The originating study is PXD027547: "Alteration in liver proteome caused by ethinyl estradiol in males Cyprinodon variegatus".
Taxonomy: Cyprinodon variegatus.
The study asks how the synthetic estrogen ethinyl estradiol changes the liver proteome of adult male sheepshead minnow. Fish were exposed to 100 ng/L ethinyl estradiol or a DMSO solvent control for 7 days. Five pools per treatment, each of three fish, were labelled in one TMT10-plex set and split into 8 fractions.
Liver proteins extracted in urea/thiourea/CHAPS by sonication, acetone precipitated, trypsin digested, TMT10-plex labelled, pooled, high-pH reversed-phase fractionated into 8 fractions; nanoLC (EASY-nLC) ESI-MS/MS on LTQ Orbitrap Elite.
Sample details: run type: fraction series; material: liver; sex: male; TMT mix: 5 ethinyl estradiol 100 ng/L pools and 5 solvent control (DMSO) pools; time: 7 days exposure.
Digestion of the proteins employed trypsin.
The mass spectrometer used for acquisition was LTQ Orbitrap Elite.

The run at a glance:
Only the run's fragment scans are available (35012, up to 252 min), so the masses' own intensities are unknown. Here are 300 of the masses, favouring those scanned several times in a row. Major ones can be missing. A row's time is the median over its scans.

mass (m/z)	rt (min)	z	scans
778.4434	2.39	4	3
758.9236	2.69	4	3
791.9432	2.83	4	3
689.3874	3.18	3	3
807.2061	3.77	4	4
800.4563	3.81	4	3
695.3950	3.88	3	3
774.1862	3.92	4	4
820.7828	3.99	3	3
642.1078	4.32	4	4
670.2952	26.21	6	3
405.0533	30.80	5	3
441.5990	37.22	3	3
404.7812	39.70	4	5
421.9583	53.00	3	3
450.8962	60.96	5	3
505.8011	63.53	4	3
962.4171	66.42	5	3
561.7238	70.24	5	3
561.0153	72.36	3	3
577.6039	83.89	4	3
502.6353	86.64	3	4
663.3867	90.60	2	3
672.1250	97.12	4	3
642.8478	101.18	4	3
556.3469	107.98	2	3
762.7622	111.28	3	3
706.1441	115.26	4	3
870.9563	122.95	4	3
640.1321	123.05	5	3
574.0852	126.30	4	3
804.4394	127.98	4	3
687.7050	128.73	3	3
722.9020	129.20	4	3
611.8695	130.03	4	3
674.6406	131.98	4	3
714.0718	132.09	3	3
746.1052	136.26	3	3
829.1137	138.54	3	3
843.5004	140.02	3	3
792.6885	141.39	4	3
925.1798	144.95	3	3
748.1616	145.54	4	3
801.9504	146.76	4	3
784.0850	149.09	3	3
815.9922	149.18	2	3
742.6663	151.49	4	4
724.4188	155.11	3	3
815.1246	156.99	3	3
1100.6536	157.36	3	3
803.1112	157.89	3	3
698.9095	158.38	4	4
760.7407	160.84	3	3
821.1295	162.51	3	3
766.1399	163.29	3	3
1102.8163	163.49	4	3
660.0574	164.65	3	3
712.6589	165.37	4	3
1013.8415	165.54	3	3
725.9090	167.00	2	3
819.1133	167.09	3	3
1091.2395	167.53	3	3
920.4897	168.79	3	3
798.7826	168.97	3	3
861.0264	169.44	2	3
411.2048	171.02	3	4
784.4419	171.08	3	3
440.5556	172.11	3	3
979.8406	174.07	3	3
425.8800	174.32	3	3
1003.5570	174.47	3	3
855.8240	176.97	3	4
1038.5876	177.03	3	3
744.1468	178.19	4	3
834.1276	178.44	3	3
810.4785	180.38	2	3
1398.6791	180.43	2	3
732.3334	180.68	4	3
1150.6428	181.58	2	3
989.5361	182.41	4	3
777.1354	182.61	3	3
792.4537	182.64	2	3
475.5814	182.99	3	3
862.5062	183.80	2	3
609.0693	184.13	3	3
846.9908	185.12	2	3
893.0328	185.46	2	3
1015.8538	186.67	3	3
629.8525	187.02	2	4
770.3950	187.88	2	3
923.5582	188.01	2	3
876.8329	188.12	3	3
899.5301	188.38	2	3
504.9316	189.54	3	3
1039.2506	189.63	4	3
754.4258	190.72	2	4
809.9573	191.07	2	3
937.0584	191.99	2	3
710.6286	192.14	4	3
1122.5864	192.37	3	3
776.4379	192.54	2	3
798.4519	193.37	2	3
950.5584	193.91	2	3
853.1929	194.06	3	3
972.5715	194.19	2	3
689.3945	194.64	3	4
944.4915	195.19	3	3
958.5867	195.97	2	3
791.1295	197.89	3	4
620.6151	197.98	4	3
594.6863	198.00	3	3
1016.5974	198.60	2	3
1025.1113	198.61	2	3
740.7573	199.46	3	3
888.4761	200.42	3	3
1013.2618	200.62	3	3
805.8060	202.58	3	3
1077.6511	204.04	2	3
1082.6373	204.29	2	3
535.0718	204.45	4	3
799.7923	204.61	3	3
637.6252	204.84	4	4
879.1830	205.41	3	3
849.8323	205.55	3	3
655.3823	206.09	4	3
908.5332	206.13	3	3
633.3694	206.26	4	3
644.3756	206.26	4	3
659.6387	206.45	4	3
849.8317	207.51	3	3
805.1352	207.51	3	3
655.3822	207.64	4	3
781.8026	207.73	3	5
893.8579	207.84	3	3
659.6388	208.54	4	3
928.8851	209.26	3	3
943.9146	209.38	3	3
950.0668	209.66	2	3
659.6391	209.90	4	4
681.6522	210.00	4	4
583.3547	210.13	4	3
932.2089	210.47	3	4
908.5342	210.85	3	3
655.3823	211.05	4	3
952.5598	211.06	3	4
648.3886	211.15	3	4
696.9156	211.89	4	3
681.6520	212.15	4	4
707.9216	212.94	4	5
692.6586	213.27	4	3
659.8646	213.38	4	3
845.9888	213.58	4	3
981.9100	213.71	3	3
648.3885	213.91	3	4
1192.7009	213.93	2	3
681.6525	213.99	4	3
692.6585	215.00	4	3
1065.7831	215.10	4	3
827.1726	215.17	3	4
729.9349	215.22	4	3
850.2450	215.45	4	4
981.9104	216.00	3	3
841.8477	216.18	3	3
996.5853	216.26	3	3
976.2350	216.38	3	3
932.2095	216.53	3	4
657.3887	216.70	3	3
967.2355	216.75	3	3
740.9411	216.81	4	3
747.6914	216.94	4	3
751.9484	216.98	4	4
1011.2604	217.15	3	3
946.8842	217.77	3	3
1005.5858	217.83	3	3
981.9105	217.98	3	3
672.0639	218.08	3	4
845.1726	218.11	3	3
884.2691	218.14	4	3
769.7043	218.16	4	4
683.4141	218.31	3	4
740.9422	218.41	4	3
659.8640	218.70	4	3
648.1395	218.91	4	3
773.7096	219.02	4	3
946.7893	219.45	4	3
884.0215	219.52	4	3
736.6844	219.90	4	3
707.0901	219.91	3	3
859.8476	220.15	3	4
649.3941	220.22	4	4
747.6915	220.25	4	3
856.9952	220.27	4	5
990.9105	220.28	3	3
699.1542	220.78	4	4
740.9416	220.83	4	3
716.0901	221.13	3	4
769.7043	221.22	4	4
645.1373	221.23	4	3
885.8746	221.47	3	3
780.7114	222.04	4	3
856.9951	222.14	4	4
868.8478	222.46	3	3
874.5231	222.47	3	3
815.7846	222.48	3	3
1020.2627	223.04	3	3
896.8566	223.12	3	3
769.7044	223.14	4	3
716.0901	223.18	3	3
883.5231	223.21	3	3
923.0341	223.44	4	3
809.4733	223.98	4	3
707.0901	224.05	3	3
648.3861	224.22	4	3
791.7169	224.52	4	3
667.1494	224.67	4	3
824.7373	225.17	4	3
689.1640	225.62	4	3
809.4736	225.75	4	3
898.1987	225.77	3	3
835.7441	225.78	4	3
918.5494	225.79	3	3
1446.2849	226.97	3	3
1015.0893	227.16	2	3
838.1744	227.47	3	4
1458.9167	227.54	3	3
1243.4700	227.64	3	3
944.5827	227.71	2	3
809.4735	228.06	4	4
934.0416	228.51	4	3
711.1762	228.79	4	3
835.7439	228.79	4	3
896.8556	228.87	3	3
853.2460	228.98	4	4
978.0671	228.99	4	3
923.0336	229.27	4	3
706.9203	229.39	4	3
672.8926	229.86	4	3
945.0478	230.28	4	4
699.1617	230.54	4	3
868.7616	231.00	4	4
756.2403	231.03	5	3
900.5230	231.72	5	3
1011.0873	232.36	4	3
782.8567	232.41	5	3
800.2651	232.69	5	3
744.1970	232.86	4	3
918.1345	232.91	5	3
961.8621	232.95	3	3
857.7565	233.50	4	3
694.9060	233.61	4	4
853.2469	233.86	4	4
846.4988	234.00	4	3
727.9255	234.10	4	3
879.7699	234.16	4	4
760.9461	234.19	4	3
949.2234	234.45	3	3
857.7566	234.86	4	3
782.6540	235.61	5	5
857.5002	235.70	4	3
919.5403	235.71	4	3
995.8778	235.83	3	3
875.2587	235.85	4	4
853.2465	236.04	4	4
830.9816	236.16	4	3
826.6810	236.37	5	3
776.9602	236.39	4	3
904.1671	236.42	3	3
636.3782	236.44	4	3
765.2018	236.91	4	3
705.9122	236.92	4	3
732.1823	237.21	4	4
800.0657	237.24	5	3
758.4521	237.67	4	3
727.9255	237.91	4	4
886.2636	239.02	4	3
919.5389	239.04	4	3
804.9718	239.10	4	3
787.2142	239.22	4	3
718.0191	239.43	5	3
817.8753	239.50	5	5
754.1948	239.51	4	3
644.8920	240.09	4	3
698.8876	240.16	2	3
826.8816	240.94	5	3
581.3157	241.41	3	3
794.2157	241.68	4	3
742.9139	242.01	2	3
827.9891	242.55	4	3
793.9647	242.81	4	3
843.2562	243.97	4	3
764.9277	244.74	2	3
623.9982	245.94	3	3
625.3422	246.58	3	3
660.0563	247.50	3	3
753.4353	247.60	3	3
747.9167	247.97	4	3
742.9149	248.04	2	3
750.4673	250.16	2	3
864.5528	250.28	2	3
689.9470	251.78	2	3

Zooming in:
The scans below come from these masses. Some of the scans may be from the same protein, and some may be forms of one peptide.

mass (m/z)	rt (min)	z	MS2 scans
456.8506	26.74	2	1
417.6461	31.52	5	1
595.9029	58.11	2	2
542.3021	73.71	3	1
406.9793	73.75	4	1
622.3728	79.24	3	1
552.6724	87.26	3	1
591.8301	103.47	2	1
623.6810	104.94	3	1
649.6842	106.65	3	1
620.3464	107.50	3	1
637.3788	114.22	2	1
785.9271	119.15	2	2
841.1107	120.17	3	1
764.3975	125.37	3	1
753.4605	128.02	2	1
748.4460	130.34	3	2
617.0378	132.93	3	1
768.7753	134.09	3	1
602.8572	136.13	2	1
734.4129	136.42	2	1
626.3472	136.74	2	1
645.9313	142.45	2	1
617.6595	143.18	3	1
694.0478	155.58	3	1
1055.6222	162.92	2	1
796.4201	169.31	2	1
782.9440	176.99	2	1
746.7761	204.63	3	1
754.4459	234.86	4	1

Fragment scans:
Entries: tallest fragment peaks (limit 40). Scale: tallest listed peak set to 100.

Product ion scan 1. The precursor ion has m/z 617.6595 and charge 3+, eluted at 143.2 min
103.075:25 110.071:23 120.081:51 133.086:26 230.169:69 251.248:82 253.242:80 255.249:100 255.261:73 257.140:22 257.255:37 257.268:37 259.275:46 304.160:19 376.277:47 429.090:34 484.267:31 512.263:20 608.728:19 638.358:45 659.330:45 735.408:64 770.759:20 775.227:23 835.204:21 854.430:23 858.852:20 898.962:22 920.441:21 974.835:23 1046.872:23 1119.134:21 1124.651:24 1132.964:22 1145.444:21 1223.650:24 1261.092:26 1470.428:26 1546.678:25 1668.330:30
Best hit: FGGLHFFNPVPMMK[TMT6plex], 90%
From: Hydroxyacyl-coenzyme A dehydrogenase, mitochondrial (A0A3Q2DM26)
Marked peaks: 230.169 is tag ion, 735.408 is y(4), 120.081 is imm(F), 376.277 is y(1), 638.358 is y(3), 659.330 is b(6), 484.267 is a(5), 110.071 is imm(H), 920.441 is b(8), 512.263 is b(5)

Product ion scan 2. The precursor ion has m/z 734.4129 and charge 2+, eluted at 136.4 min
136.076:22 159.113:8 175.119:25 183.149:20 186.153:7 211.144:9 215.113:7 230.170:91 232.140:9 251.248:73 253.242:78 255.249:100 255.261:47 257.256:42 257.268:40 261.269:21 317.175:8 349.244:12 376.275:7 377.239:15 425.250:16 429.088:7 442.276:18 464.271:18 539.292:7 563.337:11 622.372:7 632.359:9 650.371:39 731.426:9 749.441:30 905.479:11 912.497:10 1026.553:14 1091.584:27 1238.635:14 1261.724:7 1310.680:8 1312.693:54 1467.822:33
Best hit: [TMT6plex]-FSVSVYNPLGR, 99%
From: Alpha-mannosidase (A0A3Q2E2J6)
Marked peaks: 230.170 is tag ion, 650.371 is b(4), 1467.822 is p, 749.441 is b(5), 1091.584 is y(10), 175.119 is y(1), 136.076 is imm(Y), 442.276 is y(4), 464.271 is b(2), 425.250 is y(4)-NH3, 377.239 is b(1), 1026.553 is b(7), 349.244 is a(1), 563.337 is b(3), 905.479 is y(8), 912.497 is b(6), 731.426 is b(5)-H2O, 232.140 is y(2), 632.359 is b(4)-H2O, 539.292 is y(5)-NH3, 215.113 is y(2)-NH3, 622.372 is a(4)

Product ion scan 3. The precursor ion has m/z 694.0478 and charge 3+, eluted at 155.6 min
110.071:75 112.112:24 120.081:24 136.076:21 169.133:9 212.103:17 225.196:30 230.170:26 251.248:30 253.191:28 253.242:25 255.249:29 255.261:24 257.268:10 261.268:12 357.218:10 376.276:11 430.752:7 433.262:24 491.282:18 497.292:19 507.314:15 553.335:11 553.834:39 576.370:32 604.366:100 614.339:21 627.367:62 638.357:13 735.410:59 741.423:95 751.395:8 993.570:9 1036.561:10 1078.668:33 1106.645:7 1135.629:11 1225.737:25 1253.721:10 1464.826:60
Relative to scan 1, this peptide measures about 229.16 Da heavier. Shared peaks include that scan's y(1), y(3) and y(4). Shifted by that mass: that scan's b(5) to 741.423.
Best hit: [TMT6plex]-FGGLHFFNPVPMMK[TMT6plex], 99%
From: Hydroxyacyl-coenzyme A dehydrogenase, mitochondrial (A0A3Q2DM26)
Marked peaks: 604.366 is b(4), 741.423 is b(5), 110.071 is imm(H), 735.410 is y(4), 576.370 is a(4), 230.170 is tag ion, 120.081 is imm(F), 491.282 is b(3), 507.314 is y(2), 638.357 is y(3), 376.276 is y(1)

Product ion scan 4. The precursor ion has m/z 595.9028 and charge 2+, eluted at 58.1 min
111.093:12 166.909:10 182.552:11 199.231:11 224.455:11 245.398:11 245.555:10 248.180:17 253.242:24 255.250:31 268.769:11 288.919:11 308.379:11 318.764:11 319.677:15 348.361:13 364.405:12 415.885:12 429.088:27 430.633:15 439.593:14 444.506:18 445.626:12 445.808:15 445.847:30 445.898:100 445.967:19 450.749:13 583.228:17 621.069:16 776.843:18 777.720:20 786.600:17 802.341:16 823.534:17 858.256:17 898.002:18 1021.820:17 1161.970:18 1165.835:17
Best hit: not identified

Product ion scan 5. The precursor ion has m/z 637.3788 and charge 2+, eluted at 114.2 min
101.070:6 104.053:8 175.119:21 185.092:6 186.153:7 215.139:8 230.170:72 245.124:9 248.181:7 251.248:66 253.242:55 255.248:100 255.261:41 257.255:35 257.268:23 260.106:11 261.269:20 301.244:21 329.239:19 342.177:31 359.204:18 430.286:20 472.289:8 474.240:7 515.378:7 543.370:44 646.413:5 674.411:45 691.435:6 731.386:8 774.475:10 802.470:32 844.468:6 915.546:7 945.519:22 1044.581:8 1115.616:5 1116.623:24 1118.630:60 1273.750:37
Best hit: [TMT6plex]-VTLMQLPSR, 99%
From: Eukaryotic translation initiation factor 3 subunit B (EIF3B, A0A3Q2FXZ0)
Marked peaks: 230.170 is tag ion, 674.411 is b(4), 543.370 is b(3), 1273.750 is p, 802.470 is b(5), 342.177 is y(3)-NH3, 945.519 is y(8), 301.244 is a(1), 175.119 is y(1), 430.286 is b(2), 329.239 is b(1), 359.204 is y(3), 774.475 is a(5), 245.124 is y(2)-NH3, 472.289 is y(4), 731.386 is y(6), 104.053 is imm(M), 515.378 is a(3), 915.546 is b(6), 474.240 is int TLMQ, 101.070 is imm(Q), 844.468 is y(7), 646.413 is a(4)

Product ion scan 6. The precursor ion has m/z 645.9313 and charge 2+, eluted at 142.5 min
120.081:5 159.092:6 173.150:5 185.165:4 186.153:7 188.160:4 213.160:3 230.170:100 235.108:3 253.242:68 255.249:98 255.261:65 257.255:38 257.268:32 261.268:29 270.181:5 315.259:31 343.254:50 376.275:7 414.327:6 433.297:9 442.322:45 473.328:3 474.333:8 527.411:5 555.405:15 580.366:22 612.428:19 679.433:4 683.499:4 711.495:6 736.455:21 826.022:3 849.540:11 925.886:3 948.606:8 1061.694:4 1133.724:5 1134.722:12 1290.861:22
Best hit: [TMT6plex]-IVIGVFGK[TMT6plex], 99%
From: Peptidyl-prolyl cis-trans isomerase (A0A3Q2C785)
Marked peaks: 230.170 is tag ion, 343.254 is b(1), 442.322 is b(2), 315.259 is a(1), 580.366 is y(3), 1290.861 is p, 736.455 is y(5), 612.428 is b(4), 555.405 is b(3), 849.540 is y(6), 433.297 is y(2), 948.606 is y(7), 376.275 is y(1), 711.495 is b(5), 414.327 is a(2), 527.411 is a(3), 270.181 is int VIG, 120.081 is imm(F), 679.433 is y(4), 683.499 is a(5)

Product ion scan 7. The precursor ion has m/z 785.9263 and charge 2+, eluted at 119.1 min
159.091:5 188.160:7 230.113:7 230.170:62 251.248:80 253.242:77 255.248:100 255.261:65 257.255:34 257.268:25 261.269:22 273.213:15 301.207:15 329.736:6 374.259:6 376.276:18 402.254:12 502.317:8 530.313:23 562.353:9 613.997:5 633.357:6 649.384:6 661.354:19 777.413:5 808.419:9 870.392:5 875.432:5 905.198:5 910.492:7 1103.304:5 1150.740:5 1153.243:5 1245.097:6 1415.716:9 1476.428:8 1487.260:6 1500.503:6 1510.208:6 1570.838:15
Best hit: [TMT6plex]-ATQMFNSWK[TMT6plex], 99%
From: Aminopeptidase (A0A3Q2E2Z1)
Marked peaks: 230.170 is tag ion, 530.313 is b(3), 661.354 is b(4), 376.276 is y(1), 301.207 is b(1), 1570.838 is p, 273.213 is a(1), 402.254 is b(2), 562.353 is y(2), 808.419 is b(5), 502.317 is a(3), 910.492 is y(5), 374.259 is a(2), 649.384 is y(3), 633.357 is a(4), 159.091 is imm(W), 777.413 is p-NH3++

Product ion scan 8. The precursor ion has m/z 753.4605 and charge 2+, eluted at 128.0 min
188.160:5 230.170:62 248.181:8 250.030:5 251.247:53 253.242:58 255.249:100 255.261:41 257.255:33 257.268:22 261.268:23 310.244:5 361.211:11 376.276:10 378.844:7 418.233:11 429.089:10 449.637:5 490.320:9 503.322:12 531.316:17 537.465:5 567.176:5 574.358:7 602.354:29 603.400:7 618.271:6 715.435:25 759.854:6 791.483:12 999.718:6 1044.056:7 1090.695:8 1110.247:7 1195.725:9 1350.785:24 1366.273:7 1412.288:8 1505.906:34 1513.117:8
Best hit: [TMT6plex]-MGLALTSLNK[TMT6plex], 99%
From: Small glutamine-rich tetratricopeptide repeat-containing protein alpha (A0A3Q2CMU7)
Marked peaks: 230.170 is tag ion, 1505.906 is p, 602.354 is b(4), 715.435 is b(5), 531.316 is b(3), 791.483 is y(5), 503.322 is a(3), 361.211 is b(1), 418.233 is b(2), 376.276 is y(1), 490.320 is y(2), 603.400 is y(3), 574.358 is a(4)

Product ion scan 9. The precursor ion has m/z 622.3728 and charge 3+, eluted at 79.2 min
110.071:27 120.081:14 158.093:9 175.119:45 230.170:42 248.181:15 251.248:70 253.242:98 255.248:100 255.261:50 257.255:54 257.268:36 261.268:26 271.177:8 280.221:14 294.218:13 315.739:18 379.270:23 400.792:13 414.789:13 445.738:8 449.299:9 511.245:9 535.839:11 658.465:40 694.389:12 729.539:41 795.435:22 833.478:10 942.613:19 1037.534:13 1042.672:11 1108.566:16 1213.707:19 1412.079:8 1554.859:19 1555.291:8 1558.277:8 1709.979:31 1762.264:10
Best hit: [TMT6plex]-K[TMT6plex]AVANQTSATFLR, 99%
From: Proteasome 26S subunit, ATPase 1a (A0A3Q2CVQ7)
Marked peaks: 175.119 is y(1), 230.170 is tag ion, 729.539 is a(3), 658.465 is b(2), 379.270 is b(3)++, 795.435 is y(7), 942.613 is b(5), 1108.566 is y(10), 120.081 is imm(F), 294.218 is b(1)++, 414.789 is b(4)++, 1037.534 is y(9), 694.389 is y(6), 535.839 is b(6)++, 158.093 is y(1)-NH3, 271.177 is y(2)-NH3

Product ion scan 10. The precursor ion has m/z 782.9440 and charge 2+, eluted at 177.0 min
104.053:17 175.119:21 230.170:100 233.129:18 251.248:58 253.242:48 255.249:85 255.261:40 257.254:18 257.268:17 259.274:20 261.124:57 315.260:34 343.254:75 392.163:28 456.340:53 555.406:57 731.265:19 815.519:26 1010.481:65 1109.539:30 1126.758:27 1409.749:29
Best hit: [TMT6plex]-LLVPYMMEALR, 99%
From: Hydroxyacyl-coenzyme A dehydrogenase, mitochondrial (A0A3Q2DM26)
Marked peaks: 230.170 is tag ion, 343.254 is b(1), 1010.481 is y(8), 555.406 is b(3), 261.124 is int PY, 456.340 is b(2), 315.260 is a(1), 1109.539 is y(9), 392.163 is int PYM, 815.519 is b(5), 175.119 is y(1), 233.129 is int PY-CO, 104.053 is imm(M)

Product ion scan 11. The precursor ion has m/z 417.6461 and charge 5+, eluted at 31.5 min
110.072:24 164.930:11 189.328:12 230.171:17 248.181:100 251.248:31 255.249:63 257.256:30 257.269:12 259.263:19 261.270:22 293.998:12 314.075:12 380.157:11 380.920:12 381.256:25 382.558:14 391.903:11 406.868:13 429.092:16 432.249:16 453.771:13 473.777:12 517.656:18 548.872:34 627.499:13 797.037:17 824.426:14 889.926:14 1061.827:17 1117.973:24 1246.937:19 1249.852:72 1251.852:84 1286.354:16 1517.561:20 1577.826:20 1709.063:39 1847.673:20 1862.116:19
Best hit: unknown

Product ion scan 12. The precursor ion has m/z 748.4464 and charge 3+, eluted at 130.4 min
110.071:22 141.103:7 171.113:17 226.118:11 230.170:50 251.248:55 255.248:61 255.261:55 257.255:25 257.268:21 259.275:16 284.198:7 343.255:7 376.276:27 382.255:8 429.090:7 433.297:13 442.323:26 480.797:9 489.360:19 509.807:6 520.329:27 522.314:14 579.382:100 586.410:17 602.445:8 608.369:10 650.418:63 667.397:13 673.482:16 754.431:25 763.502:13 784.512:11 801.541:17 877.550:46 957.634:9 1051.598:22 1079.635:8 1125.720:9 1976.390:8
Best hit: [TMT6plex]-IVHALNTTLPTVSFSGK[TMT6plex], 99%
From: Protein MIX23 (A0A3Q2DV27)
Marked peaks: 579.382 is b(3), 650.418 is b(4), 230.170 is tag ion, 877.550 is b(6), 376.276 is y(1), 520.329 is y(3), 442.323 is b(2), 754.431 is y(5), 110.071 is imm(H), 1051.598 is y(8), 763.502 is b(5), 433.297 is y(2), 667.397 is y(4), 480.797 is b(7)-H2O++, 382.255 is b(5)++, 1079.635 is b(8), 343.255 is b(1)

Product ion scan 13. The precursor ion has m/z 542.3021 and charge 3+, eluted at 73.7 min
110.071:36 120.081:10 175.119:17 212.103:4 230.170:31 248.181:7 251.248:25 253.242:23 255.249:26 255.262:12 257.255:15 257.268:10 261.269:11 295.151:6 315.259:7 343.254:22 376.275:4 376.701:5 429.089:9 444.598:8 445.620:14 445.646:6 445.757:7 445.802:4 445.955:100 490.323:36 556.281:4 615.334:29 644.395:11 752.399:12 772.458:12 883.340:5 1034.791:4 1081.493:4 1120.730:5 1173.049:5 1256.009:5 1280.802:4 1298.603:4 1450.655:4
Best hit: [TMT6plex]-IFPGQTHGFVHR, 99%
From: Carboxymethylenebutenolidase homolog (A0A3Q2DTG9)
Marked peaks: 490.323 is b(2), 110.071 is imm(H), 230.170 is tag ion, 615.334 is y(5), 343.254 is b(1), 175.119 is y(1), 772.458 is b(5), 752.399 is y(6), 644.395 is b(4), 120.081 is imm(F), 315.259 is a(1), 295.151 is y(2)-NH3, 376.701 is y(6)++

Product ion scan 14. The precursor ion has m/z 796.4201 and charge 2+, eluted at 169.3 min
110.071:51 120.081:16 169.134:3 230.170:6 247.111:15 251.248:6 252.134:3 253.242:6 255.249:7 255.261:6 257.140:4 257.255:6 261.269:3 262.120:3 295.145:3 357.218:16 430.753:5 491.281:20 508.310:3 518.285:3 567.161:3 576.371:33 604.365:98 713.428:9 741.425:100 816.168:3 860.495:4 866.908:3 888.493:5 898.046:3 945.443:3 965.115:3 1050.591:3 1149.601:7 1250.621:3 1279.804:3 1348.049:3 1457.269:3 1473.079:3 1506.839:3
Compared with scan 3, the neutral mass is about 488.30 Da lighter. Shared peaks include that scan's b(3), b(4) and b(5). Shifted by that mass: that scan's y(4) to 247.111 (y(2) here).
Best hit: [TMT6plex]-FGGLHFFNPVPM, 99%
From: Hydroxyacyl-coenzyme A dehydrogenase, mitochondrial (A0A3Q2DM26)
Marked peaks: 741.425 is b(5), 604.365 is b(4), 110.071 is imm(H), 576.371 is a(4), 491.281 is b(3), 120.081 is imm(F), 247.111 is y(2), 713.428 is a(5), 1149.601 is b(8), 230.170 is tag ion, 888.493 is b(6), 860.495 is a(6), 262.120 is int FN, 518.285 is b(7)++, 295.145 is int FF

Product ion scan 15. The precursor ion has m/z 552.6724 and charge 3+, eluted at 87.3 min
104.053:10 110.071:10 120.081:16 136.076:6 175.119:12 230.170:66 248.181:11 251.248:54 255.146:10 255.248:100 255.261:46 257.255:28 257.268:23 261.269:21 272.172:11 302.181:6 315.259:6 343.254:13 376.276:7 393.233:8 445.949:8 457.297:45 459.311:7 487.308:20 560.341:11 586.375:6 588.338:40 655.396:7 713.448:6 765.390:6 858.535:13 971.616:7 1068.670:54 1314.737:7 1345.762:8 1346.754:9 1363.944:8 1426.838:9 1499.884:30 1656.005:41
Best hit: [TMT6plex]-LNMPIQTK[TMT6plex]PR, 99%
From: CTP synthase (A0A3Q2FZT2)
Marked peaks: 230.170 is tag ion, 1068.670 is y(7), 457.297 is b(2), 1656.005 is p, 588.338 is b(3), 858.535 is y(5), 343.254 is b(1), 175.119 is y(1), 560.341 is a(3), 272.172 is y(2), 255.146 is y(2)-NH3, 104.053 is imm(M), 971.616 is y(6), 713.448 is y(4)-NH3, 315.259 is a(1)

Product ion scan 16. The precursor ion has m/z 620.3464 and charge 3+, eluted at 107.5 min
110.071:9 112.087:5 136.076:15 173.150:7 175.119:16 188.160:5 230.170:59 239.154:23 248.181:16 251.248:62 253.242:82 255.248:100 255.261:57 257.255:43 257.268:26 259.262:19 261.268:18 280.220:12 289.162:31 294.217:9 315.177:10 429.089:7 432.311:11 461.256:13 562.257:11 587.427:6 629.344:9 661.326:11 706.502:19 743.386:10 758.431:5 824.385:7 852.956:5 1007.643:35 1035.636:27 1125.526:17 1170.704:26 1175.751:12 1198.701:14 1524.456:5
Best hit: [TMT6plex]-K[TMT6plex]FPGFYVTGDGGR, 99%
From: Acetyl-coenzyme A synthetase (A0A3Q2CCA5)
Marked peaks: 230.170 is tag ion, 1007.643 is a(5), 289.162 is y(3), 1035.636 is b(5), 1170.704 is a(6), 706.502 is a(2), 1125.526 is y(11), 175.119 is y(1), 136.076 is imm(Y), 1198.701 is b(6), 661.326 is y(7), 562.257 is y(6), 294.217 is b(1)++, 824.385 is y(8), 587.427 is b(1), 112.087 is imm(R-NH3)

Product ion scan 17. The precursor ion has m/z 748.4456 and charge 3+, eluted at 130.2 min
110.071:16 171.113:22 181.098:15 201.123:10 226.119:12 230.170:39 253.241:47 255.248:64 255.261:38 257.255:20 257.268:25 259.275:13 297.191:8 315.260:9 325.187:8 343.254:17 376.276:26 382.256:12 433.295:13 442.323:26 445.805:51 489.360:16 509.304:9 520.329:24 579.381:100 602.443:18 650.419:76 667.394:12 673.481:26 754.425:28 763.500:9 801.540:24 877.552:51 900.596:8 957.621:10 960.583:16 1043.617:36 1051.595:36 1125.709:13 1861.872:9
The same precursor as scan 12 and at about the same time. Recurring here: that scan's b(5)++, b(6), y(1), y(2), y(3), y(4), y(5) and y(8).
Best hit: [TMT6plex]-IVHALNTTLPTVSFSGK[TMT6plex], 99%
From: Protein MIX23 (A0A3Q2DV27)
Marked peaks: 579.381 is b(3), 650.419 is b(4), 877.552 is b(6), 230.170 is tag ion, 1051.595 is y(8), 754.425 is y(5), 376.276 is y(1), 442.323 is b(2), 520.329 is y(3), 343.254 is b(1), 960.583 is b(7)-H2O, 110.071 is imm(H), 433.295 is y(2), 382.256 is b(5)++, 667.394 is y(4), 201.123 is int TV, 315.260 is a(1), 763.500 is b(5)

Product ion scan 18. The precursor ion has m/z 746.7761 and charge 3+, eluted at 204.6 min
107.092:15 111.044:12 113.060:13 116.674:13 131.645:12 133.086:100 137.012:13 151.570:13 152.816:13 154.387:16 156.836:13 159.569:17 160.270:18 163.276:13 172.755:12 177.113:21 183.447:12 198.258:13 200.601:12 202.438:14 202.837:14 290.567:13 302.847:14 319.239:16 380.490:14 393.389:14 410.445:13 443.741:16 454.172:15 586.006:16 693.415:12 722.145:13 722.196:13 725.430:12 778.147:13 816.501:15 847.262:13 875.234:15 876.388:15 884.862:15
Best hit: no confident match

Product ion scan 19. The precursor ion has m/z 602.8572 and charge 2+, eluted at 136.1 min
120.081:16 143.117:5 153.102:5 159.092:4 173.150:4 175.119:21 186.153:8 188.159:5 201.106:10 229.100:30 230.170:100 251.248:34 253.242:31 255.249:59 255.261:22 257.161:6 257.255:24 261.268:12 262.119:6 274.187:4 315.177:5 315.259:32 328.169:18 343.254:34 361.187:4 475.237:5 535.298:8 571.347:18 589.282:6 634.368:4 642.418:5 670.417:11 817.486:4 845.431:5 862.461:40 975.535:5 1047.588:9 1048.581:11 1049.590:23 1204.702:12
Best hit: [TMT6plex]-LPMVFNVR, 99%
From: UDP-glucuronosyltransferase (A0A3Q2EBN2)
Marked peaks: 230.170 is tag ion, 862.461 is y(7), 343.254 is b(1), 315.259 is a(1), 175.119 is y(1), 571.347 is b(3), 328.169 is int PMV, 120.081 is imm(F), 1204.702 is p, 670.417 is b(4), 535.298 is y(4), 589.282 is int PMVFN, 257.161 is y(2)-NH3, 475.237 is int PMVF, 845.431 is y(7)-NH3, 642.418 is a(4), 634.368 is y(5), 361.187 is int VFN, 274.187 is y(2), 817.486 is b(5)

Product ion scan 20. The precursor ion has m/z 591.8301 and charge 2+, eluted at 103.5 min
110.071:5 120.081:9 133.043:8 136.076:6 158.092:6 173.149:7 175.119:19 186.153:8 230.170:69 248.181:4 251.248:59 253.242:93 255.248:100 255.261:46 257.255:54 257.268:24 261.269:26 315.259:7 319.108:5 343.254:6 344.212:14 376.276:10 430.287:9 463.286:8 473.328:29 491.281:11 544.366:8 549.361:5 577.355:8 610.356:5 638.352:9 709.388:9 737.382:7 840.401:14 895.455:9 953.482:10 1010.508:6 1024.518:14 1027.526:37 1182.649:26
Best hit: [TMT6plex]-ISFC[Carbamidomethyl]TGIR, 90%
From: 26S proteasome non-ATPase regulatory subunit 4 (A0A3Q2FD85)
Marked peaks: 230.170 is tag ion, 1182.649 is p, 175.119 is y(1), 840.401 is y(7), 709.388 is a(4), 120.081 is imm(F), 895.455 is b(6), 430.287 is b(2), 577.355 is b(3), 133.043 is imm(C(cam)), 737.382 is b(4), 315.259 is a(1), 343.254 is b(1), 158.092 is y(1)-NH3, 549.361 is a(3)

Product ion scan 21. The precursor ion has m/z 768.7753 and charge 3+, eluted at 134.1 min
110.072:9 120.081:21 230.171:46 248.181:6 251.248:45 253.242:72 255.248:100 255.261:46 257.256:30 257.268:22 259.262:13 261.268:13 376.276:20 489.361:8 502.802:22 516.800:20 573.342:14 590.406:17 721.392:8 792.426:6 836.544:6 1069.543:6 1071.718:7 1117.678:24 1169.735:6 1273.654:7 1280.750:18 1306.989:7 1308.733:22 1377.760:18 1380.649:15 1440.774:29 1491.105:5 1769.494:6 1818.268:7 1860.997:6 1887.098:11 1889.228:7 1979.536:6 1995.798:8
Best hit: [TMT6plex]-VK[TMT6plex]GEC[Carbamidomethyl]LYC[Carbamidomethyl]FVTLK[TMT6plex], 99%
From: Acetyl-coenzyme A synthetase (A0A3Q2CCA5)
Marked peaks: 230.171 is tag ion, 1308.733 is b(7), 120.081 is imm(F), 516.800 is b(5)++, 376.276 is y(1), 1280.750 is a(7), 590.406 is y(3), 573.342 is b(6)++, 489.361 is y(2), 836.544 is y(5)

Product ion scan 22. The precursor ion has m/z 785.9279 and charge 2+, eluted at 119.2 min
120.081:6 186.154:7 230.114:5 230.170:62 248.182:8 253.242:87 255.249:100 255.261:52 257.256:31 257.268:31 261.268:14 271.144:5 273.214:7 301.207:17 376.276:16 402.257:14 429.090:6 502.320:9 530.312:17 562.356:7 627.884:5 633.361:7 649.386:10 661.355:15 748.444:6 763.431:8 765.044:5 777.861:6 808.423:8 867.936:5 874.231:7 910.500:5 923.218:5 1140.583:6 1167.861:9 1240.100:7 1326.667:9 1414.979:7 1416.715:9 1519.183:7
Same precursor as scan 7 and at about the same time. Recurring here: that scan's b(2), b(3), b(4), b(5), y(1), y(2), y(3) and y(5).
Best hit: [TMT6plex]-ATQMFNSWK[TMT6plex], 99%
From: Aminopeptidase (A0A3Q2E2Z1)
Marked peaks: 230.170 is tag ion, 301.207 is b(1), 530.312 is b(3), 376.276 is y(1), 661.355 is b(4), 402.257 is b(2), 649.386 is y(3), 502.320 is a(3), 763.431 is y(4), 808.423 is b(5), 273.214 is a(1), 562.356 is y(2), 633.361 is a(4), 120.081 is imm(F), 910.500 is y(5)

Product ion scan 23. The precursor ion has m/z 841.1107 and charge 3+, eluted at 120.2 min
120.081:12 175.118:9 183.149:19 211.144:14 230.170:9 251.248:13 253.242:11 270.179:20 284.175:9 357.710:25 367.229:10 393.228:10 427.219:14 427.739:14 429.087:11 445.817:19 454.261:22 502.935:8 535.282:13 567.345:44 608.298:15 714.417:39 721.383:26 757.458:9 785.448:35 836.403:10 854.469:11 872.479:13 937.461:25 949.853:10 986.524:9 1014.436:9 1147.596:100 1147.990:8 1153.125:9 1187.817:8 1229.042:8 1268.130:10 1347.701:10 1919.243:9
Best hit: [TMT6plex]-HSIFASNTSSLPITDIASSTSR, 99%
From: Hydroxyacyl-coenzyme A dehydrogenase, mitochondrial (A0A3Q2DM26)
Marked peaks: 1147.596 is y(11), 567.345 is b(3), 714.417 is b(4), 785.448 is b(5), 721.383 is y(7), 357.710 is b(4)++, 937.461 is y(9), 454.261 is b(2), 183.149 is int LP-CO, 608.298 is y(6), 427.219 is int PITD, 211.144 is int LP, 427.739 is b(6)-H2O++, 535.282 is b(8)-H2O++, 872.479 is b(6), 120.081 is imm(F), 854.469 is b(6)-H2O, 367.229 is b(1), 1347.701 is y(13), 393.228 is b(5)++, 836.403 is y(8), 175.118 is y(1), 284.175 is b(3)++, 986.524 is b(7), 757.458 is a(5), 230.170 is tag ion

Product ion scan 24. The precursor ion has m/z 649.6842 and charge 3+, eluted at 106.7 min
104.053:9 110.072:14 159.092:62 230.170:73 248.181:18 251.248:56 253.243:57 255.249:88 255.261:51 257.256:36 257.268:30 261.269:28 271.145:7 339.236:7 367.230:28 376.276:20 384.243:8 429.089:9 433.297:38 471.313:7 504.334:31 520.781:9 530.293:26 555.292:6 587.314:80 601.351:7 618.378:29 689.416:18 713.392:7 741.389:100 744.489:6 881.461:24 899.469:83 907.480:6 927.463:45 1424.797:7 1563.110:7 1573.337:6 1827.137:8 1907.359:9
Best hit: [TMT6plex]-HYGPGWLSMANAGK[TMT6plex], 99%
From: Peptidyl-prolyl cis-trans isomerase (A0A3Q2C785)
Marked peaks: 741.389 is b(5), 899.469 is a(6), 587.314 is b(3), 230.170 is tag ion, 159.092 is imm(W), 927.463 is b(6), 433.297 is y(2), 504.334 is y(3), 618.378 is y(4), 367.230 is b(1), 530.293 is b(2), 376.276 is y(1), 689.416 is y(5), 110.072 is imm(H), 104.053 is imm(M), 520.781 is b(7)++, 601.351 is y(4)-NH3, 339.236 is a(1), 713.392 is a(5), 555.292 is b(8)-H2O++, 907.480 is y(7)

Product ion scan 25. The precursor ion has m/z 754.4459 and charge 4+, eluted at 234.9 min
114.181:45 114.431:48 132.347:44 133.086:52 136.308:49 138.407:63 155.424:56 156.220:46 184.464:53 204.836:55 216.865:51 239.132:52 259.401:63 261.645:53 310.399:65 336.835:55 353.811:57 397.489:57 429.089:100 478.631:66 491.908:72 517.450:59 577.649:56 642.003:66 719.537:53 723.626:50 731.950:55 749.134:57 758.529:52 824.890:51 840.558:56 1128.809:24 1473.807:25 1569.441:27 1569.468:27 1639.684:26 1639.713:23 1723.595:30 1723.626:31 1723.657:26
Best hit: no reliable match

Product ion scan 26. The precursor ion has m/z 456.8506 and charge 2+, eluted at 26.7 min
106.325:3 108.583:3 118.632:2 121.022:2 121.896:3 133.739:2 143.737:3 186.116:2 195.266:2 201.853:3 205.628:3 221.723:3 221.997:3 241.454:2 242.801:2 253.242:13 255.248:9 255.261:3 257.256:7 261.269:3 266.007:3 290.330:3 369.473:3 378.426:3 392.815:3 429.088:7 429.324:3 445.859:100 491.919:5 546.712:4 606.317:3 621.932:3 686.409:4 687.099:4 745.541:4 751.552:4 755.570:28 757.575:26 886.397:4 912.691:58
Best hit: no reliable match

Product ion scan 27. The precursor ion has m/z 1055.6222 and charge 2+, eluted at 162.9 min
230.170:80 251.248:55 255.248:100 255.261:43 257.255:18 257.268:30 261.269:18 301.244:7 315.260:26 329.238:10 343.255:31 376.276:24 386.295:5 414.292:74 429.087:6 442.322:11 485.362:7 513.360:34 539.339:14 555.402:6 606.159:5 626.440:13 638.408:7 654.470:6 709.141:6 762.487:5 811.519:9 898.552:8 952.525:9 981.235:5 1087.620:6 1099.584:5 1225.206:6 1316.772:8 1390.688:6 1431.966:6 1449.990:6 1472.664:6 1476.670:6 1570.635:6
Best hit: [TMT6plex]-IAVIGQSLFGQEVYK[TMT6plex], 99%
From: Uncharacterized protein (A0A3Q2E213)
Marked peaks: 230.170 is tag ion, 414.292 is b(2), 513.360 is b(3), 343.255 is b(1), 315.260 is a(1), 376.276 is y(1), 539.339 is y(2), 626.440 is b(4), 952.525 is y(6), 811.519 is b(6), 898.552 is b(7), 485.362 is a(3), 638.408 is y(3), 386.295 is a(2)

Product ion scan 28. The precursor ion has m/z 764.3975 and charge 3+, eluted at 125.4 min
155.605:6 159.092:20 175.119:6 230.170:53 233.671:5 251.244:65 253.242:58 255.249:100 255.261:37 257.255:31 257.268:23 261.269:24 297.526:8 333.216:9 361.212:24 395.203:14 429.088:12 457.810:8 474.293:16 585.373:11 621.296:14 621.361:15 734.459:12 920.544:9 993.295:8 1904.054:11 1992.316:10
Best hit: [TMT6plex]-MLFWAC[Carbamidomethyl]STSK[TMT6plex]PEGYR, 90%
From: FAS-associated factor 2 (A0A3Q2E4P8)
Marked peaks: 230.170 is tag ion, 361.212 is b(1), 159.092 is imm(W), 474.293 is b(2), 621.361 is b(3), 395.203 is y(3), 621.296 is y(5), 333.216 is a(1), 175.119 is y(1)

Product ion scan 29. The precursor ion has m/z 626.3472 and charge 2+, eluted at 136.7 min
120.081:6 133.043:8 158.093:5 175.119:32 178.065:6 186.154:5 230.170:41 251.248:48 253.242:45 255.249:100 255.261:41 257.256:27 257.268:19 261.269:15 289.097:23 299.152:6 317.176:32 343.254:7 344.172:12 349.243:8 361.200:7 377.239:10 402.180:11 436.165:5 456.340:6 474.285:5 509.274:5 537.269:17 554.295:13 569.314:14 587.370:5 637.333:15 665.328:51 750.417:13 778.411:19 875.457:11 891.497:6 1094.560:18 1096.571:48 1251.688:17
Best hit: [TMT6plex]-FC[Carbamidomethyl]QLLWR, 99%
From: Eukaryotic translation initiation factor 3 subunit B (EIF3B, A0A3Q2FXZ0)
Marked peaks: 665.328 is b(3), 230.170 is tag ion, 175.119 is y(1), 778.411 is b(4), 537.269 is b(2), 1251.688 is p, 637.333 is a(3), 750.417 is a(4), 344.172 is y(2)-NH3, 875.457 is y(6), 402.180 is int C[Carbamidomethyl]QL, 377.239 is b(1), 349.243 is a(1), 133.043 is imm(C(cam)), 361.200 is y(2), 120.081 is imm(F), 891.497 is b(5), 587.370 is y(4), 158.093 is y(1)-NH3, 474.285 is y(3), 509.274 is a(2)

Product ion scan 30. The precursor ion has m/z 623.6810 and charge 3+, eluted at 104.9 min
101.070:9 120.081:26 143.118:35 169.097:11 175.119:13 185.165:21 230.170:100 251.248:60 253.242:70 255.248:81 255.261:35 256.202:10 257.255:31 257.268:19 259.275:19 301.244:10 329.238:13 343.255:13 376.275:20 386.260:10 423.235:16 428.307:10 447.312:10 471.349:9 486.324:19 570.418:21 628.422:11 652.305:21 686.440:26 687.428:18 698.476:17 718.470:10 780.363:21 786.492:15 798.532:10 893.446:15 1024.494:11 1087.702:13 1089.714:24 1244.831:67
Best hit: VIK[TMT6plex]QFMIQGGDFTR, 99%
From: Peptidyl-prolyl cis-trans isomerase (A0A3Q2C785)
Marked peaks: 230.170 is tag ion, 120.081 is imm(F), 652.305 is y(6), 185.165 is a(2), 570.418 is b(3), 780.363 is y(7), 698.476 is b(4), 423.235 is y(3), 893.446 is y(8), 175.119 is y(1), 1024.494 is y(9), 101.070 is imm(Q)

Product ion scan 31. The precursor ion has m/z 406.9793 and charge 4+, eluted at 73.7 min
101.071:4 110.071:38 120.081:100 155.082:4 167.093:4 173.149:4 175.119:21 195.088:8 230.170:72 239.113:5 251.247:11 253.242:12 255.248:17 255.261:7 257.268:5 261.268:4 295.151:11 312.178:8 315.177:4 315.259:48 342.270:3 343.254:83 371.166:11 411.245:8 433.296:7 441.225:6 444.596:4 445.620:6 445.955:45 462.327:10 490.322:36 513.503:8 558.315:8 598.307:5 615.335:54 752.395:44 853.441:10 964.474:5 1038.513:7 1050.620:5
The same neutral mass as scan 13, at another charge and at about the same time. The peaks in common include that scan's b(1), b(2), y(1), y(5) and y(6).
Best hit: [TMT6plex]-IFPGQTHGFVHR, 99%
From: Carboxymethylenebutenolidase homolog (A0A3Q2DTG9)
Marked peaks: 120.081 is imm(F), 343.254 is b(1), 230.170 is tag ion, 615.335 is y(5), 315.259 is a(1), 752.395 is y(6), 110.071 is imm(H), 490.322 is b(2), 175.119 is y(1), 295.151 is y(2)-NH3, 462.327 is a(2), 853.441 is y(7), 558.315 is y(4), 195.088 is int HG, 312.178 is y(2), 411.245 is y(3), 1038.513 is y(9), 441.225 is int HGFV, 239.113 is int TH, 598.307 is y(5)-NH3, 964.474 is y(8)-NH3, 155.082 is int PG, 101.071 is imm(Q), 167.093 is int HG-CO

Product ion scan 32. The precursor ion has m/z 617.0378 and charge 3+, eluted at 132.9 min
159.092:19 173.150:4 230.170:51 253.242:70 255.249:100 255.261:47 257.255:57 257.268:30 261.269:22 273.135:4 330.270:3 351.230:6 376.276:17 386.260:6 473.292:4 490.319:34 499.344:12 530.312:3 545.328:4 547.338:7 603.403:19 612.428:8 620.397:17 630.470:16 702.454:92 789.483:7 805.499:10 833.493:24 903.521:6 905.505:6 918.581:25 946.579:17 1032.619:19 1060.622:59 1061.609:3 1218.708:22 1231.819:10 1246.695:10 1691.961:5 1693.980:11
Best hit: [TMT6plex]-K[TMT6plex]DMLNWLNK[TMT6plex], 99%
From: Carboxymethylenebutenolidase homolog (A0A3Q2DTG9)
Marked peaks: 702.454 is b(2), 1060.622 is b(5), 230.170 is tag ion, 490.319 is y(2), 918.581 is a(4), 833.493 is b(3), 1218.708 is a(6), 603.403 is y(3), 159.092 is imm(W), 946.579 is b(4), 376.276 is y(1), 1246.695 is b(6), 805.499 is a(3), 789.483 is y(4), 903.521 is y(5), 473.292 is y(2)-NH3

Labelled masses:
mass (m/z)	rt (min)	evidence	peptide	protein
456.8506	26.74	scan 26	no label	-
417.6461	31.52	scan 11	no label	-
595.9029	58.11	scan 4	no label	-
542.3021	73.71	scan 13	[TMT6plex]-IFPGQTHGFVHR	Carboxymethylenebutenolidase homolog (A0A3Q2DTG9)
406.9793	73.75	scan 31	[TMT6plex]-IFPGQTHGFVHR	Carboxymethylenebutenolidase homolog (A0A3Q2DTG9)
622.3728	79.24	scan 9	[TMT6plex]-K[TMT6plex]AVANQTSATFLR	Proteasome 26S subunit, ATPase 1a (A0A3Q2CVQ7)
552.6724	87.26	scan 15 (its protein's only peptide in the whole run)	[TMT6plex]-LNMPIQTK[TMT6plex]PR	CTP synthase (A0A3Q2FZT2) (rests on one peptide)
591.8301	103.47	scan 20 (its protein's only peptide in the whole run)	[TMT6plex]-ISFC[Carbamidomethyl]TGIR	26S proteasome non-ATPase regulatory subunit 4 (A0A3Q2FD85) (rests on one peptide)
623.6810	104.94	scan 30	VIK[TMT6plex]QFMIQGGDFTR	Peptidyl-prolyl cis-trans isomerase (A0A3Q2C785)
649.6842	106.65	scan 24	[TMT6plex]-HYGPGWLSMANAGK[TMT6plex]	Peptidyl-prolyl cis-trans isomerase (A0A3Q2C785)
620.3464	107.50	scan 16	[TMT6plex]-K[TMT6plex]FPGFYVTGDGGR	Acetyl-coenzyme A synthetase (A0A3Q2CCA5)
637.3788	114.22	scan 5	[TMT6plex]-VTLMQLPSR	EIF3B
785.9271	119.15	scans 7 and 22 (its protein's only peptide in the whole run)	[TMT6plex]-ATQMFNSWK[TMT6plex]	Aminopeptidase (A0A3Q2E2Z1) (rests on one peptide)
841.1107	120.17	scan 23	[TMT6plex]-HSIFASNTSSLPITDIASSTSR	Hydroxyacyl-coenzyme A dehydrogenase, mitochondrial (A0A3Q2DM26)
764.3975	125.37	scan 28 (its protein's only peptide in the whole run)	[TMT6plex]-MLFWAC[Carbamidomethyl]STSK[TMT6plex]PEGYR	FAS-associated factor 2 (A0A3Q2E4P8) (rests on one peptide)
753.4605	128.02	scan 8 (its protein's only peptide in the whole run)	[TMT6plex]-MGLALTSLNK[TMT6plex]	Small glutamine-rich tetratricopeptide repeat-containing protein alpha (A0A3Q2CMU7) (rests on one peptide)
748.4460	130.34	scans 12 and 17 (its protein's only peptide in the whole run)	[TMT6plex]-IVHALNTTLPTVSFSGK[TMT6plex]	Protein MIX23 (A0A3Q2DV27) (rests on one peptide)
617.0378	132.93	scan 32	[TMT6plex]-K[TMT6plex]DMLNWLNK[TMT6plex]	Carboxymethylenebutenolidase homolog (A0A3Q2DTG9)
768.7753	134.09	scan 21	[TMT6plex]-VK[TMT6plex]GEC[Carbamidomethyl]LYC[Carbamidomethyl]FVTLK[TMT6plex]	Acetyl-coenzyme A synthetase (A0A3Q2CCA5)
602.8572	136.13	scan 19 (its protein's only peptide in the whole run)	[TMT6plex]-LPMVFNVR	UDP-glucuronosyltransferase (A0A3Q2EBN2) (rests on one peptide)
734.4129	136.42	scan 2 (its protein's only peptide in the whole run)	[TMT6plex]-FSVSVYNPLGR	Alpha-mannosidase (A0A3Q2E2J6) (rests on one peptide)
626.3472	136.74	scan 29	[TMT6plex]-FC[Carbamidomethyl]QLLWR	EIF3B
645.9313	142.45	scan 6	[TMT6plex]-IVIGVFGK[TMT6plex]	Peptidyl-prolyl cis-trans isomerase (A0A3Q2C785)
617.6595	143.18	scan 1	FGGLHFFNPVPMMK[TMT6plex]	Hydroxyacyl-coenzyme A dehydrogenase, mitochondrial (A0A3Q2DM26)
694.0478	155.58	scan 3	[TMT6plex]-FGGLHFFNPVPMMK[TMT6plex]	Hydroxyacyl-coenzyme A dehydrogenase, mitochondrial (A0A3Q2DM26)
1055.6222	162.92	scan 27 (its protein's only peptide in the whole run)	[TMT6plex]-IAVIGQSLFGQEVYK[TMT6plex]	Uncharacterized protein (A0A3Q2E213) (rests on one peptide)
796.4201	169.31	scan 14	[TMT6plex]-FGGLHFFNPVPM	Hydroxyacyl-coenzyme A dehydrogenase, mitochondrial (A0A3Q2DM26)
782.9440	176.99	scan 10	[TMT6plex]-LLVPYMMEALR	Hydroxyacyl-coenzyme A dehydrogenase, mitochondrial (A0A3Q2DM26)
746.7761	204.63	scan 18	no label	-
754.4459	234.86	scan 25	no label	-

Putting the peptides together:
- Scans 1, 3, 10, 14 and 23: 4 peptides of Hydroxyacyl-coenzyme A dehydrogenase, mitochondrial (A0A3Q2DM26). These scans cover residues 136-157, 161-174 and 217-227 of its 309 residues.
- Scans 5 and 29: 2 peptides of Eukaryotic translation initiation factor 3 subunit B (EIF3B, A0A3Q2FXZ0). These scans cover residues 360-368 and 566-572 of its 680 residues.
- Scans 6, 24 and 30: 3 peptides of Peptidyl-prolyl cis-trans isomerase (A0A3Q2C785). These scans cover residues 60-67, 96-109 and 132-145 of its 216 residues.
- Scans 13, 31 and 32: 2 peptides of Carboxymethylenebutenolidase homolog (A0A3Q2DTG9). These scans cover residues 206-217 and 235-243 of its 245 residues.
- Scans 16 and 21: 2 peptides of Acetyl-coenzyme A synthetase (A0A3Q2CCA5). These scans cover residues 515-527 and 578-590 of its 673 residues.